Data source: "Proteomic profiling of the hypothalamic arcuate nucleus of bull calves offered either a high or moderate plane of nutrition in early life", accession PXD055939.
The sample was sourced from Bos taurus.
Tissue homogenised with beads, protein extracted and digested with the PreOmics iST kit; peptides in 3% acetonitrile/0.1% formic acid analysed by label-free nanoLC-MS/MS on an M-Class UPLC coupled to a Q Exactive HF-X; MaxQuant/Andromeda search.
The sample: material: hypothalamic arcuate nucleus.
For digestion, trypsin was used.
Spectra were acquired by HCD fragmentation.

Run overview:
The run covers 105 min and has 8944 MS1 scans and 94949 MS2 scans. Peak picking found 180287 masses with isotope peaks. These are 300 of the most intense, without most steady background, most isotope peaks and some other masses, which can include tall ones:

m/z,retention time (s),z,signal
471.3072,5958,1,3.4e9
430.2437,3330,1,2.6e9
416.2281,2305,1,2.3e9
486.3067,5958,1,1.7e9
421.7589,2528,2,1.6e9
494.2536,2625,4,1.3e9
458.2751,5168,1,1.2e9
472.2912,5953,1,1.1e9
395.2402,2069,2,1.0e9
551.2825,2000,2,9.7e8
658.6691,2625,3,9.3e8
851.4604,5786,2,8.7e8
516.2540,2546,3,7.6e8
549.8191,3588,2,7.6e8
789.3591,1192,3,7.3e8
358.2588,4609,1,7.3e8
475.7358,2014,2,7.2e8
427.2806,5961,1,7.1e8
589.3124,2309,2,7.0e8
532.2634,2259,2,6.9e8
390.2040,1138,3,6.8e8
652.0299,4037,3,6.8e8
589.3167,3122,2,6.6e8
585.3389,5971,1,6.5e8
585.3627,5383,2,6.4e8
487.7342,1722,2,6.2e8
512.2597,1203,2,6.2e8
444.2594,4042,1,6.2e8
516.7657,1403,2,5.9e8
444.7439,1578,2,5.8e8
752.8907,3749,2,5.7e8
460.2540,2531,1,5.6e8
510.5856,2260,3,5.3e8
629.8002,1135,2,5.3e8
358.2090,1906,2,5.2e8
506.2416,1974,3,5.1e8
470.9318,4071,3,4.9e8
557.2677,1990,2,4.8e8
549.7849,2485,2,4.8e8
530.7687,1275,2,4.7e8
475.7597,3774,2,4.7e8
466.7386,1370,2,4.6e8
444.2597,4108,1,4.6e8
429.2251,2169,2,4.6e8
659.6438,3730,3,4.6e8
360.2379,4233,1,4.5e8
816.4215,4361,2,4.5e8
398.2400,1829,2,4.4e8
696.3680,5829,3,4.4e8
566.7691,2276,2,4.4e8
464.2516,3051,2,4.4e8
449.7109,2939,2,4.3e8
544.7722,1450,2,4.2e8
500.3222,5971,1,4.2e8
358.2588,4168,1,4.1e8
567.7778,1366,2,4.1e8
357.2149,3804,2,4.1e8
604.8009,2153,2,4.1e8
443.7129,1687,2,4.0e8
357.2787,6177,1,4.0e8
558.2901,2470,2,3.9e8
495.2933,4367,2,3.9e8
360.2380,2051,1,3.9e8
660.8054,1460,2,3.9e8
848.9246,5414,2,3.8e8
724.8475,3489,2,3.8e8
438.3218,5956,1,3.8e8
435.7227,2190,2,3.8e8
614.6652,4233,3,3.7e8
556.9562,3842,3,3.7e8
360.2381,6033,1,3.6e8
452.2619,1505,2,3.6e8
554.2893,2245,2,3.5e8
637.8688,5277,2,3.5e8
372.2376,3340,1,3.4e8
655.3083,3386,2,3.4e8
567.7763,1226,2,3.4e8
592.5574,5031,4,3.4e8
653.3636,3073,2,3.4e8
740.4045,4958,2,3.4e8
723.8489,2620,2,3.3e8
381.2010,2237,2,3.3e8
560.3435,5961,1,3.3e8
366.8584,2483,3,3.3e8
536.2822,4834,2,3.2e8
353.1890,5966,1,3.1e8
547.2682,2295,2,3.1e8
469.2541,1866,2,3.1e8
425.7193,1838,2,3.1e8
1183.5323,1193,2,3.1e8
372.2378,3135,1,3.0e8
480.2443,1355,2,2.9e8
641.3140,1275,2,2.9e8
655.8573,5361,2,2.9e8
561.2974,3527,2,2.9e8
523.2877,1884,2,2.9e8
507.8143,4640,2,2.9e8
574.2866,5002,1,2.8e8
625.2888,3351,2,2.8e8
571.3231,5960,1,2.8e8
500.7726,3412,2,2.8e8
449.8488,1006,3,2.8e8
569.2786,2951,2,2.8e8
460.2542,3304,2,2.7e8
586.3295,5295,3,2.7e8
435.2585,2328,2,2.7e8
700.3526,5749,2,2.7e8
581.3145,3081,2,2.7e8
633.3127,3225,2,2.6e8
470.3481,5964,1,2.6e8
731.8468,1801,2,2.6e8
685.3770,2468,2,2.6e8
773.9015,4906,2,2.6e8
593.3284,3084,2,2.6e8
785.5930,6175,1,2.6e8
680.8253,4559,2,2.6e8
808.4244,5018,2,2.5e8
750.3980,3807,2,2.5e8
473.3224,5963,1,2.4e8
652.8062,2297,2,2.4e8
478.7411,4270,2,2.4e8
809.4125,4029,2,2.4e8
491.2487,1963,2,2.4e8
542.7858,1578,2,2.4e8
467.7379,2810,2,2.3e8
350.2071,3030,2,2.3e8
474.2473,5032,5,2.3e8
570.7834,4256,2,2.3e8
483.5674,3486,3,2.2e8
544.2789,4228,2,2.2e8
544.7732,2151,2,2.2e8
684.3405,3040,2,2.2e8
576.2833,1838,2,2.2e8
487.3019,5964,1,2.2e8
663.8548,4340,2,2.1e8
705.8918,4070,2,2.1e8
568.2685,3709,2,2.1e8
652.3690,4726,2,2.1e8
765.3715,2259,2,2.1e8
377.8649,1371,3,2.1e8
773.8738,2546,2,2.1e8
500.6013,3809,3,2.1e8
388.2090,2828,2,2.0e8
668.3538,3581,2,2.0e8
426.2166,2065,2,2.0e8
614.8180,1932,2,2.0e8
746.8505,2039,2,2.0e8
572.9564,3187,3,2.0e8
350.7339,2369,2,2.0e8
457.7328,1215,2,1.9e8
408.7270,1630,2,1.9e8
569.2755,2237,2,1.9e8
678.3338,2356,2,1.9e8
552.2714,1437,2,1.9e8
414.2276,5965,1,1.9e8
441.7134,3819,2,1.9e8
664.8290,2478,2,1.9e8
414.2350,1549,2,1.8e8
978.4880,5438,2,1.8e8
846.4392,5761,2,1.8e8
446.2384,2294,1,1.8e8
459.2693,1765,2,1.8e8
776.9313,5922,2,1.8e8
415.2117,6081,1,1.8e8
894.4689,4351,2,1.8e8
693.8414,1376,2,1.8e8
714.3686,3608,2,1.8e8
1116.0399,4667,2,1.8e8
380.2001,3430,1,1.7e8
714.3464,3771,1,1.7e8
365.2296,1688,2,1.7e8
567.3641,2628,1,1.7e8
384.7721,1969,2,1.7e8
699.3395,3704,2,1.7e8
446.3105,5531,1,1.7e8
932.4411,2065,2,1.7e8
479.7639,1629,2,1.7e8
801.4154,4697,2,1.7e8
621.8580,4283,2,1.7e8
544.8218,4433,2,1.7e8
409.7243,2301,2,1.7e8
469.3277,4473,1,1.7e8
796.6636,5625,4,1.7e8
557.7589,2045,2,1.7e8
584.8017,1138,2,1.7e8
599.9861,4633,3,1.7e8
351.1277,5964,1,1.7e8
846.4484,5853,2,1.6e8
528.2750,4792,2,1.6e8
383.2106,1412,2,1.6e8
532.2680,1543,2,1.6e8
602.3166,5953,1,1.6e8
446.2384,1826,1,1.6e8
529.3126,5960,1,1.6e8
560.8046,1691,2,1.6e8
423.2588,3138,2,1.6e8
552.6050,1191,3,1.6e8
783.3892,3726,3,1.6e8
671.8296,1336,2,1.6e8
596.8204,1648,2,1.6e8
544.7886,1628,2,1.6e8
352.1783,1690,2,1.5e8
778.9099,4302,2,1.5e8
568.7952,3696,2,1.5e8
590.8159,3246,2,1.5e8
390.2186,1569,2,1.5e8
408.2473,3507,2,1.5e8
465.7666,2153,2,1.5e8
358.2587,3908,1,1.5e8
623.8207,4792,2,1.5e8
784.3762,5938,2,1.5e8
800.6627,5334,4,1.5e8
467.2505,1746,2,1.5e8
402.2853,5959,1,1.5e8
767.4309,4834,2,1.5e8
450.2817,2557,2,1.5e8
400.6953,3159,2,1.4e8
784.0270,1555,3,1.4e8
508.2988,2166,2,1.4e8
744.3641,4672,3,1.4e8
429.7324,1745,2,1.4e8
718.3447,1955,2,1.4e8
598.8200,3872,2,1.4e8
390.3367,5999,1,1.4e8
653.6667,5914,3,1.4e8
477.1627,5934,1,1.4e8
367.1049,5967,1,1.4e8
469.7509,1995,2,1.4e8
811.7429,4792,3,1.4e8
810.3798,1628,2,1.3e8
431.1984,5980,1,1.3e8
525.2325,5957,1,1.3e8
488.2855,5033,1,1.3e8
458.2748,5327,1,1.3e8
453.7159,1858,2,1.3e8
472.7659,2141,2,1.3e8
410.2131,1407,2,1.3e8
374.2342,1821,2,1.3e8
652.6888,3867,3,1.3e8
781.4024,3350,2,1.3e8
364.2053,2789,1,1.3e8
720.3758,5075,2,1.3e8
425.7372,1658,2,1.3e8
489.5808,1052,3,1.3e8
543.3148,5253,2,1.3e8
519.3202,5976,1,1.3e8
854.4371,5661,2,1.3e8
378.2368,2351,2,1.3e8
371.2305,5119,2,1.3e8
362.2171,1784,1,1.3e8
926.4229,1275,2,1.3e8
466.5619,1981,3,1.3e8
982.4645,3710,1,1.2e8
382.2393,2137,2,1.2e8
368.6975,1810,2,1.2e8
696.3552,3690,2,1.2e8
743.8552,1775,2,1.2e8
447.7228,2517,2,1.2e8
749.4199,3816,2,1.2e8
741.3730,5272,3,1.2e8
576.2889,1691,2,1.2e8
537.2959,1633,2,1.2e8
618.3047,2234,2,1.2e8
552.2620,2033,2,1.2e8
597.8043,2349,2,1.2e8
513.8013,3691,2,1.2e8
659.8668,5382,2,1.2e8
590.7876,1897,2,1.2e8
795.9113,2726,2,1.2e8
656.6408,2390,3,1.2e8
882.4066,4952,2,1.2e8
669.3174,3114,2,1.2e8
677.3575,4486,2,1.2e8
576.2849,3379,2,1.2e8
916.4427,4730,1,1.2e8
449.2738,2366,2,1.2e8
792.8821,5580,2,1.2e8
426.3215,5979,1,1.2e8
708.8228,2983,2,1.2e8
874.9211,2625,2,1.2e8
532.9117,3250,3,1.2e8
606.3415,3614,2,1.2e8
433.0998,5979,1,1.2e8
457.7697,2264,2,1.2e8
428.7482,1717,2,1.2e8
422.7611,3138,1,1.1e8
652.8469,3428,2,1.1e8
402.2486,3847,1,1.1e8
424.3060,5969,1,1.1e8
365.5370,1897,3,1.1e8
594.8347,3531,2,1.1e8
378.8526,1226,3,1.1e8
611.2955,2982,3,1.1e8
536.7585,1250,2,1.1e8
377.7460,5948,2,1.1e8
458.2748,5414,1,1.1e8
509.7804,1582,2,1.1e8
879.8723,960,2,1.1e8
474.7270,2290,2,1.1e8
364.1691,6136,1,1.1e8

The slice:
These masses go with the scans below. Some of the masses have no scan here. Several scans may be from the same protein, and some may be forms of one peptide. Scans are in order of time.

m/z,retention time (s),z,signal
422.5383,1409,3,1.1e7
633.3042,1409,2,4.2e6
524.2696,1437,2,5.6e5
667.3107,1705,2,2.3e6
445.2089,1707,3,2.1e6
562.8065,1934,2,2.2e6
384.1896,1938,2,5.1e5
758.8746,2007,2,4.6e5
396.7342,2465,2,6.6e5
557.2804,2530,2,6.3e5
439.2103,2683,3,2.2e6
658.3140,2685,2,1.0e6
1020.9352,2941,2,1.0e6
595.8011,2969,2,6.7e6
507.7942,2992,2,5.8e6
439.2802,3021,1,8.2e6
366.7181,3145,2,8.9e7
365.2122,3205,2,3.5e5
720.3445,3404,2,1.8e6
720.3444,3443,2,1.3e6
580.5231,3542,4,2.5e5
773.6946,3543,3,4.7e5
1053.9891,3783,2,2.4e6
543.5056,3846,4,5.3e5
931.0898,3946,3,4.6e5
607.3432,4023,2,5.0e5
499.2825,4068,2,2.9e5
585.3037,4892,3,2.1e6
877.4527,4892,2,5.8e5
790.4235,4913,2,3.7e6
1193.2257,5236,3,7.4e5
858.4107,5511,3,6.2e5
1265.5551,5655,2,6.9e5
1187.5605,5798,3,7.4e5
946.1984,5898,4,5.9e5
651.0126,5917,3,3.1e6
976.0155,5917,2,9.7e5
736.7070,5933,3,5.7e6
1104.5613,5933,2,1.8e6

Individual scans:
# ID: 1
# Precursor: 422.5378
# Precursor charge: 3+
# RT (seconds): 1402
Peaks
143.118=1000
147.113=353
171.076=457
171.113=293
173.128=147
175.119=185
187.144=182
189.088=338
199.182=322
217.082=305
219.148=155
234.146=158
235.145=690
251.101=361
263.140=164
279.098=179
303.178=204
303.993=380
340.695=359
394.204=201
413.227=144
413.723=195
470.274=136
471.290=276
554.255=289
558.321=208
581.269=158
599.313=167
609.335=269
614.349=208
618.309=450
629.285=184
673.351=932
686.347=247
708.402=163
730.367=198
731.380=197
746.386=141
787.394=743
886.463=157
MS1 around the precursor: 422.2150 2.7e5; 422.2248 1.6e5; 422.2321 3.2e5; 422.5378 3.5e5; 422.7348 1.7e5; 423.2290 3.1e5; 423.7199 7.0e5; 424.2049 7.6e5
Top hit: TDYVTTDHVSK
Match confidence: high, 99%
Protein: Reticulon (RTN4, F1N405)
Matched peaks:
ion	m/z
y(7)	787.39
y(1)	147.11
a(2)	189.09
b(2)	217.08
y(6)	686.35
y(7) 2+	394.20
y(2)	234.15
y(8)	886.46
y(4)	470.27

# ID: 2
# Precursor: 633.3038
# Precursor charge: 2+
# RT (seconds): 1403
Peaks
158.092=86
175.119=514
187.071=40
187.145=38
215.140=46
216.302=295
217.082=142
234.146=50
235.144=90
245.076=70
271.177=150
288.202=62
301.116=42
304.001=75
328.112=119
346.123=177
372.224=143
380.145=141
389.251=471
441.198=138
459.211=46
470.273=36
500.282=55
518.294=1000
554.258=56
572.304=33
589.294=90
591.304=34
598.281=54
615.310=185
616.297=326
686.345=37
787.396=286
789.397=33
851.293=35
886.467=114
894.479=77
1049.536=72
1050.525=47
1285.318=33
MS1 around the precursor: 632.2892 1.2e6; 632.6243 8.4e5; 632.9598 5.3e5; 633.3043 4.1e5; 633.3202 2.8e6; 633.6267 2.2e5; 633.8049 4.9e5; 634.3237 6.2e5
Same neutral mass as scan 1, at another charge and at about the same time. The peaks in common include that scan's b(2), y(2), y(4), y(6), y(7) and y(8).
Top hit: TDYVTTDHVSK
Match confidence: high, 99%
Protein: Reticulon (RTN4, F1N405)
Matched peaks:
ion	m/z
y(7)	787.40
b(2)	217.08
b(3)	380.15
y(8)	886.47
y(9)	1049.54
y(2)	234.15
y(6)	686.35
y(4)	470.27

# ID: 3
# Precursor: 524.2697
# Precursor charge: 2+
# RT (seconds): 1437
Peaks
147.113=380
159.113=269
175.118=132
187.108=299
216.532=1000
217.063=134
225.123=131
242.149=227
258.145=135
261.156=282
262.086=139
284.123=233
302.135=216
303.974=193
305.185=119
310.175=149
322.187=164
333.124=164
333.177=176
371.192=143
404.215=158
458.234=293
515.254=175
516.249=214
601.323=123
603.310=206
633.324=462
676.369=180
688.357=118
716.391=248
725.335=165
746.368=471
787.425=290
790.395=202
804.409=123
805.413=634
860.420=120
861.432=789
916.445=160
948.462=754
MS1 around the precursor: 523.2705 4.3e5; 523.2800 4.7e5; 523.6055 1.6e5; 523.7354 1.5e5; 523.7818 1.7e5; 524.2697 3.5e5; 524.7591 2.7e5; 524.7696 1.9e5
Top hit: VSGDKLDADK
Match confidence: high, 99%
Protein: a variant or close relative of Acireductone dioxygenase (ADI1, Q3ZBL1)
Matched peaks:
ion	m/z
y(8)	861.43
y(9)	948.46
y(1)	147.11
b(2)	187.11
a(2)	159.11
y(3)	333.18
y(7)	804.41
Apparently also in the isolation window: M[Oxidation]NALNEVNK/2 at m/z 524.76, with y(2) 261.16, b(2) 262.09, b(3) 333.12, y(5) 603.31, y(6) 716.39, y(7) 787.43

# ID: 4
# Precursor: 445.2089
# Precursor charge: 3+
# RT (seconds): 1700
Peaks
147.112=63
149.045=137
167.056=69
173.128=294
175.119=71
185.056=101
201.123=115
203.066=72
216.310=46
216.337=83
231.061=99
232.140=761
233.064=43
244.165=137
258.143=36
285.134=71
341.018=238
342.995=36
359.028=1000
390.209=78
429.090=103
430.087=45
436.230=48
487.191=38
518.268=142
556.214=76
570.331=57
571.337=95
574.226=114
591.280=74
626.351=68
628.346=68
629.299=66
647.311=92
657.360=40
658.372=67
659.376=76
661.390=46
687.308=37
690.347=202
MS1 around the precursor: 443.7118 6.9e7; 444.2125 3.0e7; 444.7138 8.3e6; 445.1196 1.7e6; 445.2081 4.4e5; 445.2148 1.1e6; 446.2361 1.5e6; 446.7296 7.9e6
Top hit: HFSDSLEQTNR
Match confidence: high, 99%
Protein: Reticulon (RTN4, F1N405)
Matched peaks:
ion	m/z
y(4)	518.27
b(5)	574.23
y(5)	647.31
y(3)	390.21
b(5)-H2O	556.21
y(1)	175.12
b(2)	285.13
y(5)-H2O	629.30
b(4)	487.19
b(6)	687.31

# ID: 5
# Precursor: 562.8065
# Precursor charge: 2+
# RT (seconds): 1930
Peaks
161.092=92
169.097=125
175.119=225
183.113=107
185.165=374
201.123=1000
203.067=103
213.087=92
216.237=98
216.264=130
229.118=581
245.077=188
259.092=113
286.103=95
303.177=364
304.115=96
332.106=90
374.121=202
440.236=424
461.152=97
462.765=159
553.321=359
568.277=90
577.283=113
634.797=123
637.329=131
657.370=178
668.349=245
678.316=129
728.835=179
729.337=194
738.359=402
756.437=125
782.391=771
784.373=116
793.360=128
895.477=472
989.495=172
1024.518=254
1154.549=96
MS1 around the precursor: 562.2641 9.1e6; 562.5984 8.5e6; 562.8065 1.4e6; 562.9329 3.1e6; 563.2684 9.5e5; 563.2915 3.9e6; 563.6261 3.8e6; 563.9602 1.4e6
Top hit: AEPAVTVANPR
Match confidence: fairly high, 90%
Protein: Reticulon (RTN4, F1N405)
Matched peaks:
ion	m/z
y(1)	175.12
y(6)	657.37
y(9) 2+	462.77
y(7)	756.44
Apparently also in the isolation window: VETSDEEINDLHQR/3 at m/z 562.26, with b(2) 229.12, y(2) 303.18, y(3) 440.24, y(4) 553.32, y(5) 668.35, y(6) 782.39, y(7) 895.48, y(8) 1024.52

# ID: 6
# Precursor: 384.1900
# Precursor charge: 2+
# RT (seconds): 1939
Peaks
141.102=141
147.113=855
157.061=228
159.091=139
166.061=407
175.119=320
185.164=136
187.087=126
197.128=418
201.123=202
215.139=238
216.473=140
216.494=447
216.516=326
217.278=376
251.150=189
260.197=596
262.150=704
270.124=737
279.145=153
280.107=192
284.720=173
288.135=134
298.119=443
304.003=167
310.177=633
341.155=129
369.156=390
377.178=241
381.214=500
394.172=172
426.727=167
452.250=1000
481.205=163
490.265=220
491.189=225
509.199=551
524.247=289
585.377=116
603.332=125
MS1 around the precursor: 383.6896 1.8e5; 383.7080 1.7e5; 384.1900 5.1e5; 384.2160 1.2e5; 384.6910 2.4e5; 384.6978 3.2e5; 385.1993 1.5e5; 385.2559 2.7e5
Top hit: none found

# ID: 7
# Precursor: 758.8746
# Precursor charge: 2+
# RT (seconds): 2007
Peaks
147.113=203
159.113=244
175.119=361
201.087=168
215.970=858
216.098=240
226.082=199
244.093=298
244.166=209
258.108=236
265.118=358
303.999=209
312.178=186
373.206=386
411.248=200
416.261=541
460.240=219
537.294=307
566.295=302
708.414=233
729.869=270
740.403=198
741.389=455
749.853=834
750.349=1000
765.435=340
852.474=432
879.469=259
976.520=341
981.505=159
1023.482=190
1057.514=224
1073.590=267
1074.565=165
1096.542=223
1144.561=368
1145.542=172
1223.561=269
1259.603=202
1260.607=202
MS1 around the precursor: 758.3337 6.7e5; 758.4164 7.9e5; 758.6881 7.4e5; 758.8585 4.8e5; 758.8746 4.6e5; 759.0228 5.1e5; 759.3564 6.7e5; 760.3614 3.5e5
Top hit: SVEEEDRVLSPEK
Match confidence: fairly high, 90%
Protein: Reticulon (RTN4, F1N405)
Matched peaks:
ion	m/z
y(3)	373.21
a(2)	159.11
b(9)	1057.51
y(4)	460.24
y(1)	147.11
Apparently also in the isolation window: QEYDESGPSIVHR/2 at m/z 758.86, with y(1) 175.12, b(2) 258.11, y(2) 312.18, y(3) 411.25, y(6) 708.41, y(7) 765.44, y(9) 981.51, y(10) 1096.54, y(11) 1259.60

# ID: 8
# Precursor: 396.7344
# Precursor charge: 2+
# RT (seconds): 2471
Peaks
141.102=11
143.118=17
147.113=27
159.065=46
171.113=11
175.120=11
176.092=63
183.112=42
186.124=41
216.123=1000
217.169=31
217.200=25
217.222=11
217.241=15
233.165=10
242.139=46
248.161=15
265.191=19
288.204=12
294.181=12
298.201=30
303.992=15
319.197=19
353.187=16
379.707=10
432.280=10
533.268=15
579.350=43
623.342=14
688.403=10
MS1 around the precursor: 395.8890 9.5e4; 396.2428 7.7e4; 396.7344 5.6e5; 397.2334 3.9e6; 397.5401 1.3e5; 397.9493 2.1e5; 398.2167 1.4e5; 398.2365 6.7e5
Top hit: NVFLATK
Match confidence: fairly high, 90%
Protein: Selenoprotein P (SELENOP, P49907)
Matched peaks:
ion	m/z
y(5)	579.35
a(2)	186.12
y(1)	147.11
y(3)	319.20
y(2)	248.16
y(4)	432.28

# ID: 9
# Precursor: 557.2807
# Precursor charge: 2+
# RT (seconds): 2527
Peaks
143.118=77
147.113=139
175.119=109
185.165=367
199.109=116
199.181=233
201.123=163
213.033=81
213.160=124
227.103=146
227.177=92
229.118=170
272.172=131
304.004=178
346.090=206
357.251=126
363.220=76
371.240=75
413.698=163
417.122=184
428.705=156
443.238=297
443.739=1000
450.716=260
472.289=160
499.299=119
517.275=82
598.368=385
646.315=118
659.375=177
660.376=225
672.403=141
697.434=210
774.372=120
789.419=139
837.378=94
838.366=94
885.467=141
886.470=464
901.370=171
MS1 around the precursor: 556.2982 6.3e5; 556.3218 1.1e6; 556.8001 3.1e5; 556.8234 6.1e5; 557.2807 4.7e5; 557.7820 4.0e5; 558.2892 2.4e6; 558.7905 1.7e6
Top hit: DDDAVVQVPR
Match confidence: high, 99%
Protein: Nuclear pore complex protein Nup214 (NUP214, F1MH31)
Matched peaks:
ion	m/z
y(5)	598.37
y(6)	697.43
b(3)	346.09
b(4)	417.12
y(2)	272.17
y(4)	499.30
y(1)	175.12
y(3)	371.24

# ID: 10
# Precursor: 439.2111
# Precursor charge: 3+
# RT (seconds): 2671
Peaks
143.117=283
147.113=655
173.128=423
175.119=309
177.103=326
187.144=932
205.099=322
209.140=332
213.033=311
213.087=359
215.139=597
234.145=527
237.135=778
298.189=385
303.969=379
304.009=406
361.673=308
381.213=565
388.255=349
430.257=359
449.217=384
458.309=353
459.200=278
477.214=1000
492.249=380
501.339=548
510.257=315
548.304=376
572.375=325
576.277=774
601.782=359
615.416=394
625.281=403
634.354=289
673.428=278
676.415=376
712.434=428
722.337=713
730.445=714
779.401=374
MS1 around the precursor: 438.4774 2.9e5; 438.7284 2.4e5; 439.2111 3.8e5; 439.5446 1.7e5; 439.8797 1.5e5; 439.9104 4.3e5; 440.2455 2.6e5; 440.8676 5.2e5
Top hit: EEVHVPDEFSK
Match confidence: high, 99%
Protein: Reticulon (RTN4, F1N405)
Matched peaks:
ion	m/z
b(4)-H2O	477.21
b(5)-H2O	576.28
y(6)	722.34
y(1)	147.11
y(3)	381.21
y(2)	234.15
y(5)	625.28
internal HVPD	449.22
y(4)-H2O	492.25
y(4)	510.26
y(6) 2+	361.67
b(8)-H2O 2+	459.20
Apparently also in the isolation window: FGTAIAAVK/2 at m/z 439.26, with b(2) 205.10, y(4) 388.26, y(5) 501.34, y(6) 572.38, y(7) 673.43, y(8) 730.45

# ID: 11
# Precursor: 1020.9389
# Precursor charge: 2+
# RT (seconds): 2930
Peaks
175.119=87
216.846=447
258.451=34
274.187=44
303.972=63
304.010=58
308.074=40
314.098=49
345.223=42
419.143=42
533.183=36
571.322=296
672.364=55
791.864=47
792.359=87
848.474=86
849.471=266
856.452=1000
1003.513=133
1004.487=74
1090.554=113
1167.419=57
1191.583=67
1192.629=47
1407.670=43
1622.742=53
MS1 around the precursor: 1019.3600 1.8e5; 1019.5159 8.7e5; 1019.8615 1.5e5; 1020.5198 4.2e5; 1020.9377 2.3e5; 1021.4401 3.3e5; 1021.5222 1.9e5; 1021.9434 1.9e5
Top hit: DSESSNDDTSFPSTPEAVR
Match confidence: high, 99%
Protein: Reticulon (RTN4, F1N405)
Matched peaks:
ion	m/z
y(8)	856.45
y(5)	571.32
y(9)	1003.51
y(10)	1090.55
y(1)	175.12
y(11)	1191.58
b(11)-H2O	1167.42
y(6)	672.36
y(15)	1622.74
b(3)-H2O	314.10
y(2)	274.19
b(4)	419.14
y(3)	345.22

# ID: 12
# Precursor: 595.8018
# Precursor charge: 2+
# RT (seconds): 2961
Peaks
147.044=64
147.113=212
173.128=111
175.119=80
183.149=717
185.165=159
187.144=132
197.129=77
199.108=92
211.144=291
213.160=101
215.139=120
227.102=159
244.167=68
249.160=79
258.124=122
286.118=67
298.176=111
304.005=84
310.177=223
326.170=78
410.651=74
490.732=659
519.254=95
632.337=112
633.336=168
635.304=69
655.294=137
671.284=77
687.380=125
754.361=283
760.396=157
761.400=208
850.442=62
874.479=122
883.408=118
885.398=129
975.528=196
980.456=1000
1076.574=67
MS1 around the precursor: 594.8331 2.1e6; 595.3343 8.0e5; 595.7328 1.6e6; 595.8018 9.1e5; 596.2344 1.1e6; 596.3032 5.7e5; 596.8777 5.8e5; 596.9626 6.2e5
Top hit: PLPEVTDEYK
Match confidence: high, 99%
Protein: Lupus La protein homolog (SSB, P10881)
Matched peaks:
ion	m/z
y(8)	980.46
a(2)	183.15
y(8) 2+	490.73
b(2)	211.14
y(6)	754.36
y(2)	310.18
y(1)	147.11
internal PE	227.10
y(5)	655.29
y(7)	883.41
internal PE-CO	199.11
internal PEV	326.17
internal PEVTDE	671.28

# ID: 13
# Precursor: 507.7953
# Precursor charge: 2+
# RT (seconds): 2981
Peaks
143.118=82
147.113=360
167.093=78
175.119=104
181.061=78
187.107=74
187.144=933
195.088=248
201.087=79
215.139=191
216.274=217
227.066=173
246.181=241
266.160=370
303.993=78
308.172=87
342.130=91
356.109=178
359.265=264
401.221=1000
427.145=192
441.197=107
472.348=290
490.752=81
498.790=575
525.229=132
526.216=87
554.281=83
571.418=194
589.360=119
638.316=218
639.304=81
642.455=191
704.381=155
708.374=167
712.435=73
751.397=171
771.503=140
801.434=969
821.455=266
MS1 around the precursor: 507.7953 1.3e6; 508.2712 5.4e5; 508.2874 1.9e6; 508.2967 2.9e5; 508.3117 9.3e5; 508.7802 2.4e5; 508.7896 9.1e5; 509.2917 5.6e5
Top hit: QDEAVILVK
Match confidence: high, 99%
Protein: Reticulon (RTN4, F1N405)
Matched peaks:
ion	m/z
precursor-H2O 2+	498.79
y(1)	147.11
y(4)	472.35
y(3)	359.27
y(2)	246.18
b(6)-H2O	638.32
y(5)	571.42
b(4)-NH3	427.15
y(6)	642.46
b(3)-NH3	356.11
b(2)-NH3	227.07
b(7)-H2O	751.40
y(7)	771.50
b(5)-H2O	525.23
b(5)-NH3	526.22
b(6)-NH3	639.30

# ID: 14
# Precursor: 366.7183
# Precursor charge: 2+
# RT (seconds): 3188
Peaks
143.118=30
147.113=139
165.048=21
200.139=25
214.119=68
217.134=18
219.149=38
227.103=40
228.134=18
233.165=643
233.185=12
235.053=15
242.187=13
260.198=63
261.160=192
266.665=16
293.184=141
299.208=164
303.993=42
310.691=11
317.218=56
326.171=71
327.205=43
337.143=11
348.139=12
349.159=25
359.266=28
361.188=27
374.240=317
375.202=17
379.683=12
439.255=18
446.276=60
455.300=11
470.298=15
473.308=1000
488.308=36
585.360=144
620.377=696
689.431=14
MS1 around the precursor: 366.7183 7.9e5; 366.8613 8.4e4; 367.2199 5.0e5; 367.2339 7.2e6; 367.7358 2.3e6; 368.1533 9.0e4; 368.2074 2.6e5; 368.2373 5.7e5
Top hit: unidentified

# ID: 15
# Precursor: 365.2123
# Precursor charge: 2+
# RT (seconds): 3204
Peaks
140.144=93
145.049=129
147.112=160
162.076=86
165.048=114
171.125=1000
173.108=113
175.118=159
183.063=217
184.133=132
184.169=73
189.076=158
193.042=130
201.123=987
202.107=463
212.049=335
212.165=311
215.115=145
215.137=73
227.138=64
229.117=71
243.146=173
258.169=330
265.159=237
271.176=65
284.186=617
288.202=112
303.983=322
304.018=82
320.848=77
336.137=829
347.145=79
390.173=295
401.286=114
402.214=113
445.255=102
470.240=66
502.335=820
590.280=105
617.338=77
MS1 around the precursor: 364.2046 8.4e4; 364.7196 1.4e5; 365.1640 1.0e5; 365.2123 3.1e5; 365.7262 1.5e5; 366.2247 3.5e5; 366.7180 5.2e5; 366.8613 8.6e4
Top hit: no confident match

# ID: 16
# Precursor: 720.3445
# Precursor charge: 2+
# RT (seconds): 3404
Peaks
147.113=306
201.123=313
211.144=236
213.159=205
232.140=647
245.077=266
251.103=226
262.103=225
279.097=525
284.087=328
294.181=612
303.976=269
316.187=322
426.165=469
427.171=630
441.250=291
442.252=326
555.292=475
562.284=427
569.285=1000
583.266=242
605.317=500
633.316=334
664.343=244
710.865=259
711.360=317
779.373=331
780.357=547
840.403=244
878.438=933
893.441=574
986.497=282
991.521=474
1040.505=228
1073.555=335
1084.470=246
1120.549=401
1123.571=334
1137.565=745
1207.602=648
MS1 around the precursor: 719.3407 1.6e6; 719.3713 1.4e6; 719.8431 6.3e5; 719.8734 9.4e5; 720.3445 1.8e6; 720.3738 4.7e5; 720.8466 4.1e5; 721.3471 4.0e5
Top hit: TSNPFLM[Oxidation]AAQESK
Match confidence: high, 99%
Protein: Reticulon (RTN4, F1N405)
Matched peaks:
ion	m/z
y(10) 2+	569.29
y(10)	1137.57
y(8)	893.44
y(7)	780.36
y(5)	562.28
y(6)	633.32
y(1)	147.11
y(9)	1040.51

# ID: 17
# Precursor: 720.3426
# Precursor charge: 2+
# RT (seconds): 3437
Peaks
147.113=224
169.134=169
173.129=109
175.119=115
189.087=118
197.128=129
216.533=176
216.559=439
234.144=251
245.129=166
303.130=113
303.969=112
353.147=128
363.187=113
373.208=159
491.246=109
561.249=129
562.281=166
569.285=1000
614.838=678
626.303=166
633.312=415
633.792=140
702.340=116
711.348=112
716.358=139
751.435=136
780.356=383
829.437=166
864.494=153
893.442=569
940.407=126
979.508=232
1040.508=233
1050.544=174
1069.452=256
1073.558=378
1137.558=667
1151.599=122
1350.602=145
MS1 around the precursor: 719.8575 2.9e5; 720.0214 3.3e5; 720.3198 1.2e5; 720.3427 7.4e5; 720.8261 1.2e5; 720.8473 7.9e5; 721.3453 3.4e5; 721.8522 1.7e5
Same precursor as scan 16. The peaks in common include that scan's y(1), y(5), y(7), y(8), y(9), y(10) and y(10) 2+.
Top hit: TSNPFLM[Oxidation]AAQESK
Match confidence: high, 99%
Protein: Reticulon (RTN4, F1N405)
Matched peaks:
ion	m/z
y(10) 2+	569.29
y(10)	1137.56
y(8)	893.44
y(7)	780.36
y(10)-CH4SO	1073.56
y(2)	234.14
y(9)	1040.51
y(1)	147.11
y(11) 2+	626.30
y(8)-CH4SO	829.44
internal PF	245.13
y(5)	562.28
y(7)-CH4SO	716.36
b(2)	189.09
b(3)	303.13
y(3)	363.19
y(4)	491.25

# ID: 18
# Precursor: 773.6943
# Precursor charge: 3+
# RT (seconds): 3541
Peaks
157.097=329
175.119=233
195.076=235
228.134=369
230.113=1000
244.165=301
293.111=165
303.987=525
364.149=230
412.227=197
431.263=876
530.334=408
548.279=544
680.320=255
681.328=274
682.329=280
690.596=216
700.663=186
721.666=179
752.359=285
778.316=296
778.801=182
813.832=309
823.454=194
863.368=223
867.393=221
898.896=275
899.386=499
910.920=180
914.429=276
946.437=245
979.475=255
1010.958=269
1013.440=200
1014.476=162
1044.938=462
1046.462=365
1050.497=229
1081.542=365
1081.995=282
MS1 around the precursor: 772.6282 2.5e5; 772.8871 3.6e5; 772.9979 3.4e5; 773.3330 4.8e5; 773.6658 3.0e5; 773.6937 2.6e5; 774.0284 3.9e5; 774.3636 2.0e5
Top hit: GVAAEASM[Oxidation]REEYADFKPFER
Match confidence: fairly high, 90%
Protein: Reticulon (RTN4, F1N405)
Matched peaks:
ion	m/z
y(4)	548.28
b(3)	228.13
b(2)	157.10
precursor-CH4SO 3+	752.36
y(18) 2+	1082.00
y(16) 2+	1010.96
y(15) 2+	946.44
y(1)	175.12
internal EYA	364.15
y(13) 2+	867.39
y(6) 2+	412.23
y(6)	823.45
y(14) 2+	910.92
y(18) 3+	721.67

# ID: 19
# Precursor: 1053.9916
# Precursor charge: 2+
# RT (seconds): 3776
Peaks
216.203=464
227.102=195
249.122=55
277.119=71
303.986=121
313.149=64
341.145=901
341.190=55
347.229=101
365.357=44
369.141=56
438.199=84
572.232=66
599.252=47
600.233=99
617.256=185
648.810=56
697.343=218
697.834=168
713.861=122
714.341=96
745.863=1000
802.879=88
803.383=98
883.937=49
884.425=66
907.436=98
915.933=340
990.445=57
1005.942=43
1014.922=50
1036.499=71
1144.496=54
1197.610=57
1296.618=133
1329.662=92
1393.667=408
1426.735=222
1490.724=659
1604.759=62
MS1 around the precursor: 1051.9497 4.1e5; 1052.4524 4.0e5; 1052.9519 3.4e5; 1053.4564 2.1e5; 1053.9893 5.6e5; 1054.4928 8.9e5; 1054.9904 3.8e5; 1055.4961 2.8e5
Top hit: FEPENPPPYEEAM[Oxidation]NVSLK
Match confidence: fairly high, 90%
Protein: Reticulon (RTN4, F1N405)
Matched peaks:
ion	m/z
y(13) 2+	745.86
internal PEN	341.15
y(13)	1490.72
y(12)	1393.67
y(16) 2+	915.93
y(12) 2+	697.34
internal EP	227.10
b(5)	617.26
y(11)	1296.62
y(13)-CH4SO 2+	713.86
y(3)	347.23
b(5)-NH3	600.23
y(14) 2+ isotope	803.38
y(12)-CH4SO	1329.66
y(14) 2+	802.88
internal PENP	438.20
b(2)	277.12
y(9)	1036.50
y(14)	1604.76
y(11) 2+	648.81
a(2)	249.12
y(16)-CH4SO 2+	883.94
b(5)-H2O	599.25

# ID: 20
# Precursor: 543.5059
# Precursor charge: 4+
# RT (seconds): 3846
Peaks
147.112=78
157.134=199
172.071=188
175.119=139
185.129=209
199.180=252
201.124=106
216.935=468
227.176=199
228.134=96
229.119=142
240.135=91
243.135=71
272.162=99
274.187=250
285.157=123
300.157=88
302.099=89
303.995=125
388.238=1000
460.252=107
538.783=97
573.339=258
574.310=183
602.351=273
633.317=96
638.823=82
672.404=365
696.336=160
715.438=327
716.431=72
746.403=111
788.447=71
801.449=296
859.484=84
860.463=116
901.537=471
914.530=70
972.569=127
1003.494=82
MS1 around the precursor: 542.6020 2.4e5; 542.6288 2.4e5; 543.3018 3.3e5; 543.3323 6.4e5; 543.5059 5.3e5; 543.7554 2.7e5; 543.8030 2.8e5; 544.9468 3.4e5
Top hit: VEAWYMDEAADDPRLPHR
Match confidence: fairly high, 90%
Protein: Acireductone dioxygenase (ADI1, Q3ZBL1)
Matched peaks:
ion	m/z
y(6) 2+	388.24
y(12) 2+	696.34
b(2)	229.12
y(1)	175.12
a(2)	201.12
a(3)	272.16
y(9) 2+	538.78
internal ADD	302.10
b(3)	300.16
y(11) 2+	638.82
Apparently also in the isolation window: GNLEVLADVR/2 at m/z 543.30, with b(2) 172.07, y(2) 274.19, b(3) 285.16, y(4) 460.25, y(5) 573.34, y(6) 672.40, y(7) 801.45, y(8) 914.53

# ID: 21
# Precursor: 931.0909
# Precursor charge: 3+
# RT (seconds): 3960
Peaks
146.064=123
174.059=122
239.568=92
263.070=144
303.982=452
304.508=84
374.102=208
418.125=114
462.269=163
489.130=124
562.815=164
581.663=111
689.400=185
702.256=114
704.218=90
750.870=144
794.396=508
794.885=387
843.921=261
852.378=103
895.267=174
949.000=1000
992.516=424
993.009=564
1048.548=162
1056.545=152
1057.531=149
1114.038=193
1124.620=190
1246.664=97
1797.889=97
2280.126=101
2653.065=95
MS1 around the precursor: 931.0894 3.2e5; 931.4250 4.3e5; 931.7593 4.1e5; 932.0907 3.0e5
Top hit: [Acetyl]-MEDM[Oxidation]DQSPLVSSSSDSPPRPQPAFK
Match confidence: fairly high, 90%
Protein: Reticulon (RTN4, F1N405)
Matched peaks:
ion	m/z
y(18) 2+	949.00
y(19) 2+ isotope	993.01
y(15) 2+	794.40
y(19) 2+	992.52
y(16) 2+	843.92
y(21) 2+	1114.04
y(10)	1124.62
b(7)	895.27
y(10) 2+	562.82
y(4)	462.27
y(20) 2+	1056.55
y(14) 2+	750.87
internal DM[Oxidation]	263.07
a(1)	146.06
b(1)	174.06
b(3)	418.13

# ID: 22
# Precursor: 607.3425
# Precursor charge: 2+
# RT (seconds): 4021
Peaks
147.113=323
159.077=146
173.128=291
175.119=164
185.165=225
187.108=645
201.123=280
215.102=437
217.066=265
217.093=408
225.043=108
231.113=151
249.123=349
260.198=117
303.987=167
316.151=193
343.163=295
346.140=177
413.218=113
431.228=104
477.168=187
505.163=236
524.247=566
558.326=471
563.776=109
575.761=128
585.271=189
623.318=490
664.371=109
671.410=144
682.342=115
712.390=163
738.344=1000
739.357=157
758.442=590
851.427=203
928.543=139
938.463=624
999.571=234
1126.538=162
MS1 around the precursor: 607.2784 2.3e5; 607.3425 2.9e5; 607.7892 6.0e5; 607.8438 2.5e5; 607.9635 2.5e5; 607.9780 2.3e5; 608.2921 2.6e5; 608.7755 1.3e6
Top hit: DVAGISLPTNVK
Match confidence: high, 99%
Protein: Protein arginine N-methyltransferase 9 (PRMT9, A5PJT3)
Matched peaks:
ion	m/z
a(2)	187.11
y(7)	758.44
y(5)	558.33
b(2)	215.10
y(1)	147.11
b(4)	343.16
y(10)	999.57
y(6)	671.41
y(9)	928.54
Apparently also in the isolation window: EFSIDVGYER/2 at m/z 607.79, with y(1) 175.12, y(4) 524.25, y(5) 623.32, y(6) 738.34, y(7) 851.43, y(8) 938.46

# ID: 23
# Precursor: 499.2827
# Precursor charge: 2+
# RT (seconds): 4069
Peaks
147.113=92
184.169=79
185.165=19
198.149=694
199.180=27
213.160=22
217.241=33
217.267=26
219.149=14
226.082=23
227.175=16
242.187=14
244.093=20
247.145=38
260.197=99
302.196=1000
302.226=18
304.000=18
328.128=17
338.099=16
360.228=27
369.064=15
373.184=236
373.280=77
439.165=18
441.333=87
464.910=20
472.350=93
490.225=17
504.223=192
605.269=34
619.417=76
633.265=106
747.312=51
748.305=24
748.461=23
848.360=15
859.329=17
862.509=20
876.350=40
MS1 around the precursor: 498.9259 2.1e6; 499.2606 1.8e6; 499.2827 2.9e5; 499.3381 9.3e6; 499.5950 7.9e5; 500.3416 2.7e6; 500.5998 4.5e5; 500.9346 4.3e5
Top hit: [Gln->pyro-Glu]-QDEAVILVK
Match confidence: fairly high, 85%
Runners-up: [Gln->pyro-Glu]-QDEAVIVLK (very low, 5%)
Protein: Reticulon (RTN4, F1N405)
Matched peaks (best match):
ion	m/z
y(4)	472.35
y(1)	147.11
b(3)-H2O	338.10
Apparently also in the isolation window: RTDMENEFVIIK/3 at m/z 498.93, with y(2) 260.20, b(3) 373.18, y(3) 373.28, b(4) 504.22, y(5) 619.42, b(5) 633.27, b(6) 747.31, y(6) 748.46, y(7) 862.51, b(7) 876.35

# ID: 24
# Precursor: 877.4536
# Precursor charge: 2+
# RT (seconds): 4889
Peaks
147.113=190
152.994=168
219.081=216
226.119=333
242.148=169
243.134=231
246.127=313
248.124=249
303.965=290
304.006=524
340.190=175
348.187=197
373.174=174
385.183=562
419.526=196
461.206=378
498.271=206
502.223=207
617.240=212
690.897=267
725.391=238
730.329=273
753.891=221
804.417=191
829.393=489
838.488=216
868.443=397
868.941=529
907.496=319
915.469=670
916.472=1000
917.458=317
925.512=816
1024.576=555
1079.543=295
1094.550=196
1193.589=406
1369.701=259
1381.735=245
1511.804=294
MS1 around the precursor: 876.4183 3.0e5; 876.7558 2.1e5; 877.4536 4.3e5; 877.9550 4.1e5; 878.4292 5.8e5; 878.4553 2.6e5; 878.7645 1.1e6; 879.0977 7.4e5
Top hit: DKEEDLVSLNILHTQ
Match confidence: high, 99%
Protein: Reticulon (RTN4, F1N405)
Matched peaks:
ion	m/z
y(8)	925.51
y(3)	385.18
y(9)	1024.58
precursor-NH3 2+	868.94
b(7)	829.39
precursor-H2O 2+	868.44
b(2)-H2O	226.12
y(8)-H2O	907.50
b(6)	730.33
b(12)	1369.70
y(2)	248.12
y(12)	1381.74
y(6)	725.39
b(13) 2+	753.89
y(7)	838.49
b(5)	617.24
b(4)	502.22
y(4)	498.27
b(14) 2+	804.42
b(3)	373.17

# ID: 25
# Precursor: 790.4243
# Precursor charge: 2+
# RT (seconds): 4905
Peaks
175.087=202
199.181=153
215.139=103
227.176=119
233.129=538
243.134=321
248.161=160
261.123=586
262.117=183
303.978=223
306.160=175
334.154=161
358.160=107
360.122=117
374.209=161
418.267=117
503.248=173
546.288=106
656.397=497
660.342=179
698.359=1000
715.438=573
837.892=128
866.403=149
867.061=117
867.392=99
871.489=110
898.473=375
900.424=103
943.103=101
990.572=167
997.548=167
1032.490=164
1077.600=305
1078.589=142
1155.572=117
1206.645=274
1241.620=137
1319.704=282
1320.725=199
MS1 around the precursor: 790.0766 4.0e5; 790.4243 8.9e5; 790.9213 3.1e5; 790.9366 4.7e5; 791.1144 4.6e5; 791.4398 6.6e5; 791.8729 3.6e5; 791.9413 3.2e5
Top hit: PYLESFQPSLGITK
Match confidence: high, 99%
Protein: Reticulon (RTN4, F1N405)
Matched peaks:
ion	m/z
b(2)	261.12
y(7)	715.44
a(2)	233.13
y(10)	1077.60
y(11)	1206.65
b(4)	503.25
y(9)	990.57
b(3)	374.21
y(2)	248.16
y(4)	418.27

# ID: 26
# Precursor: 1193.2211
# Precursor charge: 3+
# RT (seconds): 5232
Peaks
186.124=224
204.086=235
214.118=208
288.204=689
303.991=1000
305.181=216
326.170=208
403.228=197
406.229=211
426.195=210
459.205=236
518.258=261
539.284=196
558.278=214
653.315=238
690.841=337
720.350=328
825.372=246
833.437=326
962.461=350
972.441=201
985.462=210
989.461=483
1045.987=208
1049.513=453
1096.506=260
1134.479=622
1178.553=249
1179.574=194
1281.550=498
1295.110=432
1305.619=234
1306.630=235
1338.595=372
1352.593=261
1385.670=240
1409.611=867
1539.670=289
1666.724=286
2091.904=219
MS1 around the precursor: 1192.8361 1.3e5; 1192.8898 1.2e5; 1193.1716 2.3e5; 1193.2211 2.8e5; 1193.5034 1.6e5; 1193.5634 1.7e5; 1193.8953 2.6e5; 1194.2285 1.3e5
Top hit: VTEEVVANM[Oxidation]PEGLTPDLVQEAC[Carbamidomethyl]ESELNEATGTK picked at isotope +1
Match confidence: fairly high, 90%
Protein: Reticulon (RTN4, F1N405)
Matched peaks:
ion	m/z
y(13)	1409.61
b(9)	989.46
y(10)	1049.51
y(12)	1338.60
y(7)	720.35
y(8)	833.44
y(15)	1666.72
y(20) 2+	1096.51
y(11)	1178.55
b(13)	1385.67
b(4)	459.21
y(3)	305.18
b(5)	558.28
y(4)	406.23
internal PDL	326.17
y(19) 2+	1045.99
b(9)-NH3	972.44

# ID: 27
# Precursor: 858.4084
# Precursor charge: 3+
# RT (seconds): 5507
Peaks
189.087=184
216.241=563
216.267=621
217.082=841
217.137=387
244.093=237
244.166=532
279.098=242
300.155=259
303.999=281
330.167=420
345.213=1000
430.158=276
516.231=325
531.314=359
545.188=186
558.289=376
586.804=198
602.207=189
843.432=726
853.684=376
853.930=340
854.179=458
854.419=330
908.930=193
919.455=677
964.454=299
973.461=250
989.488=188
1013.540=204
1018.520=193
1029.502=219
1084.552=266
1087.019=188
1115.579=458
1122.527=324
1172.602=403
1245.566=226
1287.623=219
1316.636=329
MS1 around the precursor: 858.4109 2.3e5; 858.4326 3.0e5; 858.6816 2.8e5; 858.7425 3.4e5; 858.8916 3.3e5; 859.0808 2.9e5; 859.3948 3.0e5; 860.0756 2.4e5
Top hit: no confident match

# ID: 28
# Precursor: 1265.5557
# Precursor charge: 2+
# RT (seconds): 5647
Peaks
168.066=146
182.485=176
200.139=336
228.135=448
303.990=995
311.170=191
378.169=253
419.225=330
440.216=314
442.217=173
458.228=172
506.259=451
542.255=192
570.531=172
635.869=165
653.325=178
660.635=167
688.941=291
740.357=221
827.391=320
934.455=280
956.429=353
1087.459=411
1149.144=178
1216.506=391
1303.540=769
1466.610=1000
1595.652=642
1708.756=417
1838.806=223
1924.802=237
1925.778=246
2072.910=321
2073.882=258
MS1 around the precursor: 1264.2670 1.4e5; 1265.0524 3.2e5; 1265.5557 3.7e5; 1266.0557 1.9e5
Top hit: NLTEFSELEYSEMESSFSGSQK picked at isotope +1
Match confidence: high, 99%
Protein: Reticulon (RTN4, F1N405)
Matched peaks:
ion	m/z
y(13)	1466.61
y(12)	1303.54
y(14)	1595.65
y(5)	506.26
b(2)	228.14
y(15)	1708.76
y(10)	1087.46
y(11)	1216.51
y(9)	956.43
a(2)	200.14
y(4)	419.23
y(8)	827.39
b(4)-H2O	440.22
b(8)	934.46
y(17)	1924.80
y(7)	740.36
b(3)-H2O	311.17
y(6)	653.33
b(4)	458.23

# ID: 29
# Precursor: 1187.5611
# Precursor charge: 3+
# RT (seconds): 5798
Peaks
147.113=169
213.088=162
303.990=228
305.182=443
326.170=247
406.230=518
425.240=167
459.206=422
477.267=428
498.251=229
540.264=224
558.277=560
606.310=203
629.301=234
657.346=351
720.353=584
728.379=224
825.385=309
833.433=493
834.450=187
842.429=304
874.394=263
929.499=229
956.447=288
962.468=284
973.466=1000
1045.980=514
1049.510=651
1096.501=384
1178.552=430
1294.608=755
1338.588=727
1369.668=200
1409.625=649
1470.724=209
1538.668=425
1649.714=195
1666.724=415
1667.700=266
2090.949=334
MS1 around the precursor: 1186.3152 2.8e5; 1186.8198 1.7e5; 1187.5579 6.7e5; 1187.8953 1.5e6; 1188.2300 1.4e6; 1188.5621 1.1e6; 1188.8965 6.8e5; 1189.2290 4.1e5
Top hit: VTEEVVANMPEGLTPDLVQEAC[Carbamidomethyl]ESELNEATGTK
Match confidence: high, 99%
Protein: Reticulon (RTN4, F1N405)
Matched peaks:
ion	m/z
b(9)	973.47
y(24) 2+	1294.61
y(12)	1338.59
y(10)	1049.51
y(13)	1409.63
y(7)	720.35
b(5)	558.28
y(4)	406.23
y(19) 2+	1045.98
y(8)	833.43
y(3)	305.18
y(11)	1178.55
y(5)	477.27
y(14)	1538.67
b(4)	459.21
y(15)	1666.72
y(20) 2+	1096.50
b(6)	657.35
y(19)	2090.95
b(8)	842.43
b(9)-NH3	956.45
y(16)-H2O 2+	874.39
internal PDL	326.17
b(5)-H2O	540.26
b(7)	728.38
b(14)	1470.72
y(6)	606.31
b(13)	1369.67
y(1)	147.11
internal PDLV	425.24
internal PD	213.09

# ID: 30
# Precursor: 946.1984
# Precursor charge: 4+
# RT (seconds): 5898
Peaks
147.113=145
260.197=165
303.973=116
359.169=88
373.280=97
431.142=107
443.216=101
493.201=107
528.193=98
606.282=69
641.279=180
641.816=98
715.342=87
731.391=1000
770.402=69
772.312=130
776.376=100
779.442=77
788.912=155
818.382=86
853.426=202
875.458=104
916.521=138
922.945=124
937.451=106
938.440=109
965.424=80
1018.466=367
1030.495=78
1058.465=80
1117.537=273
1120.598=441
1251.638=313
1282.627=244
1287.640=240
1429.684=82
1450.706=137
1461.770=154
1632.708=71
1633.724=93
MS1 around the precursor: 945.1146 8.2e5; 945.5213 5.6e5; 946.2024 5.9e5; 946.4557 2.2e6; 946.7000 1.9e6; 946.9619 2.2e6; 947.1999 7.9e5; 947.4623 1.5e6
Top hit: GGSGAYITC[Carbamidomethyl]APFNPTTENVSTNIFPLLEDHTSENK
Match confidence: low, 60%
Protein: Reticulon (RTN4, F1N405), if the peptide is right
Matched peaks:
ion	m/z
y(11)	1282.63
y(1)	147.11
y(16) 2+	922.95
b(6)	493.20
y(11) 2+	641.82
y(6)	715.34
y(12)	1429.68
b(7)	606.28
Apparently also in the isolation window: AELEYGLVAEAEAEAAEK/2 at m/z 946.96, with b(7) 776.38, y(8) 818.38, y(10) 1018.47, y(11) 1117.54, y(13) 1287.64, y(14) 1450.71

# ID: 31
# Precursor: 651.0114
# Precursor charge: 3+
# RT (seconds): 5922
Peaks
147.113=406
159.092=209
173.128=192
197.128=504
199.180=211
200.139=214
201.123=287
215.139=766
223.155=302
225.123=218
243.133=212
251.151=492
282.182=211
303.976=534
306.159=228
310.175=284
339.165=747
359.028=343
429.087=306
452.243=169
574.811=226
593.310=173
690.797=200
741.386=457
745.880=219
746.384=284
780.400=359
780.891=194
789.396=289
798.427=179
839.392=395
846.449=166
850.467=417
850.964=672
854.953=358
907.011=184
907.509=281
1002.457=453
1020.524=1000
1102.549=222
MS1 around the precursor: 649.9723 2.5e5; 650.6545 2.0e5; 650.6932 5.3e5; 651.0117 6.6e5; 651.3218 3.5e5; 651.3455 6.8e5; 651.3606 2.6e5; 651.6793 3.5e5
Top hit: EINLWFKPEELIEYK
Match confidence: fairly high, 90%
Protein: Nucleoside diphosphate kinase B (NME2, Q3T0Q4)
Matched peaks:
ion	m/z
y(8)	1020.52
a(2)	215.14
b(3)-H2O	339.17
y(11) 2+	741.39
y(1)	147.11
y(13) 2+	854.95
y(2)	310.18
y(9) 2+	574.81
b(2)-H2O	225.12
b(2)	243.13
W immonium	159.09
b(4)-H2O	452.24
y(13)-NH3 2+	846.45

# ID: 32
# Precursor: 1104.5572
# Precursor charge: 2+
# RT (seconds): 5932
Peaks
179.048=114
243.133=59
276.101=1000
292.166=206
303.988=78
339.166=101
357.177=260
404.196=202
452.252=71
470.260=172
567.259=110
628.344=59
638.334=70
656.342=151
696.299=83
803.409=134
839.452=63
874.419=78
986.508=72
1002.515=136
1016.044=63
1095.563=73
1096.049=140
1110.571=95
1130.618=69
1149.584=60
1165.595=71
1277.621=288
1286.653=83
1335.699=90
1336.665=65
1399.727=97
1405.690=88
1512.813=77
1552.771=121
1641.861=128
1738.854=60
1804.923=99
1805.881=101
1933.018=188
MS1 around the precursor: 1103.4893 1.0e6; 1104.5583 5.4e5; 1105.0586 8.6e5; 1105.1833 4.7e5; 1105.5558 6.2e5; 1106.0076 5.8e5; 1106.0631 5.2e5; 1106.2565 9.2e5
Relative to scan 31, the neutral mass is about 257.09 Da heavier. Shared peaks include scan 31's b(2). Shifted by that mass: scan 31's y(1) to 404.20 (y(3) here), y(2) to 567.26 (y(4) here), y(8) to 1277.62 (y(10) here).
Top hit: EINLWFKPEELIEYKPC[Carbamidomethyl]
Match confidence: high, 99%
Protein: Nucleoside diphosphate kinase B (NME2, Q3T0Q4)
Matched peaks:
ion	m/z
y(2)	276.10
y(10)	1277.62
b(3)	357.18
internal YK	292.17
y(3)	404.20
b(15)	1933.02
b(4)	470.26
b(5)	656.34
precursor-NH3 2+	1096.05
b(6)	803.41
b(13)	1641.86
y(12)	1552.77
y(1)	179.05
y(4)	567.26
b(3)-H2O	339.17
b(14)	1804.92
b(11)	1399.73
y(11)	1405.69
y(5)	696.30
b(10)	1286.65
b(12)	1512.81
precursor-H2O 2+	1095.56
b(4)-H2O	452.25
b(5)-H2O	638.33
y(13)	1738.85
a(5)	628.34
b(2)	243.13

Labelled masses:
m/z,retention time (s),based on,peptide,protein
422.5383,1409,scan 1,TDYVTTDHVSK,RTN4
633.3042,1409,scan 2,TDYVTTDHVSK,RTN4
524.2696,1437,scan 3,VSGDKLDADK,a variant or close relative of ADI1
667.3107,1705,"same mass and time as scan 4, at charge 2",HFSDSLEQTNR,RTN4
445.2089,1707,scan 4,HFSDSLEQTNR,RTN4
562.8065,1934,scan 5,AEPAVTVANPR,RTN4
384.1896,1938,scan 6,unlabelled,-
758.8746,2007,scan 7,SVEEEDRVLSPEK,RTN4
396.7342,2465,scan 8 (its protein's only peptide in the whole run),NVFLATK,SELENOP (rests on one peptide)
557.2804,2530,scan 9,DDDAVVQVPR,NUP214
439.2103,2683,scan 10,EEVHVPDEFSK,RTN4
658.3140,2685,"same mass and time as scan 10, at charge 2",EEVHVPDEFSK,RTN4
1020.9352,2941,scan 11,DSESSNDDTSFPSTPEAVR,RTN4
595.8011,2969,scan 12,PLPEVTDEYK,SSB
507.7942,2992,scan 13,QDEAVILVK,RTN4
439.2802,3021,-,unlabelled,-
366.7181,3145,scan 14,unlabelled,-
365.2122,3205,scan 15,unlabelled,-
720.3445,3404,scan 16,TSNPFLM[Oxidation]AAQESK,RTN4
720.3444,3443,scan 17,TSNPFLM[Oxidation]AAQESK,RTN4
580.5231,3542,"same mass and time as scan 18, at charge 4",GVAAEASM[Oxidation]REEYADFKPFER,RTN4
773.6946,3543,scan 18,GVAAEASM[Oxidation]REEYADFKPFER,RTN4
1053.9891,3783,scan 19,FEPENPPPYEEAM[Oxidation]NVSLK,RTN4
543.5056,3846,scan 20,VEAWYMDEAADDPRLPHR,ADI1
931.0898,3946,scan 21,[Acetyl]-MEDM[Oxidation]DQSPLVSSSSDSPPRPQPAFK,RTN4
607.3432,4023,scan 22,DVAGISLPTNVK,PRMT9
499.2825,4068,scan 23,[Gln->pyro-Glu]-QDEAVILVK,RTN4
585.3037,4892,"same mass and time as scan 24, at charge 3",DKEEDLVSLNILHTQ,RTN4
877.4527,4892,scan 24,DKEEDLVSLNILHTQ,RTN4
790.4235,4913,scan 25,PYLESFQPSLGITK,RTN4
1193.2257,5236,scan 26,VTEEVVANM[Oxidation]PEGLTPDLVQEAC[Carbamidomethyl]ESELNEATGTK picked at isotope +1,RTN4
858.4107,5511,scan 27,unlabelled,-
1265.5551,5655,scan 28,NLTEFSELEYSEMESSFSGSQK picked at isotope +1,RTN4
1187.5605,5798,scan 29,VTEEVVANMPEGLTPDLVQEAC[Carbamidomethyl]ESELNEATGTK,RTN4
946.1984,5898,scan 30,GGSGAYITC[Carbamidomethyl]APFNPTTENVSTNIFPLLEDHTSENK (uncertain),"RTN4, if the peptide is right"
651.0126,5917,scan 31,EINLWFKPEELIEYK,NME2
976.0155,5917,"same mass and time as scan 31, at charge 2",EINLWFKPEELIEYK,NME2
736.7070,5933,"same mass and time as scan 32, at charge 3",EINLWFKPEELIEYKPC[Carbamidomethyl],NME2
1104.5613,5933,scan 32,EINLWFKPEELIEYKPC[Carbamidomethyl],NME2

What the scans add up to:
- Scans 1, 2, 4, 5, 7, 10, 11, 13, 16, 17, 18, 19, 21, 23, 24, 25, 26, 28 and 29: 15 peptides of Reticulon (RTN4, F1N405). These scans cover residues 1-25, 295-327, 336-350, 360-372, 381-400, 433-443, 446-464, 522-578, 660-677, 769-777, 808-821 and 938-948 of its 1230 residues. Scan 30 may belong here too.
- Scans 3 and 20: 2 peptides of Acireductone dioxygenase (ADI1, Q3ZBL1) or of its close relatives.
- Scans 31 and 32: 2 peptides of Nucleoside diphosphate kinase B (NME2, Q3T0Q4). These scans cover residues 129-145 of its 152 residues.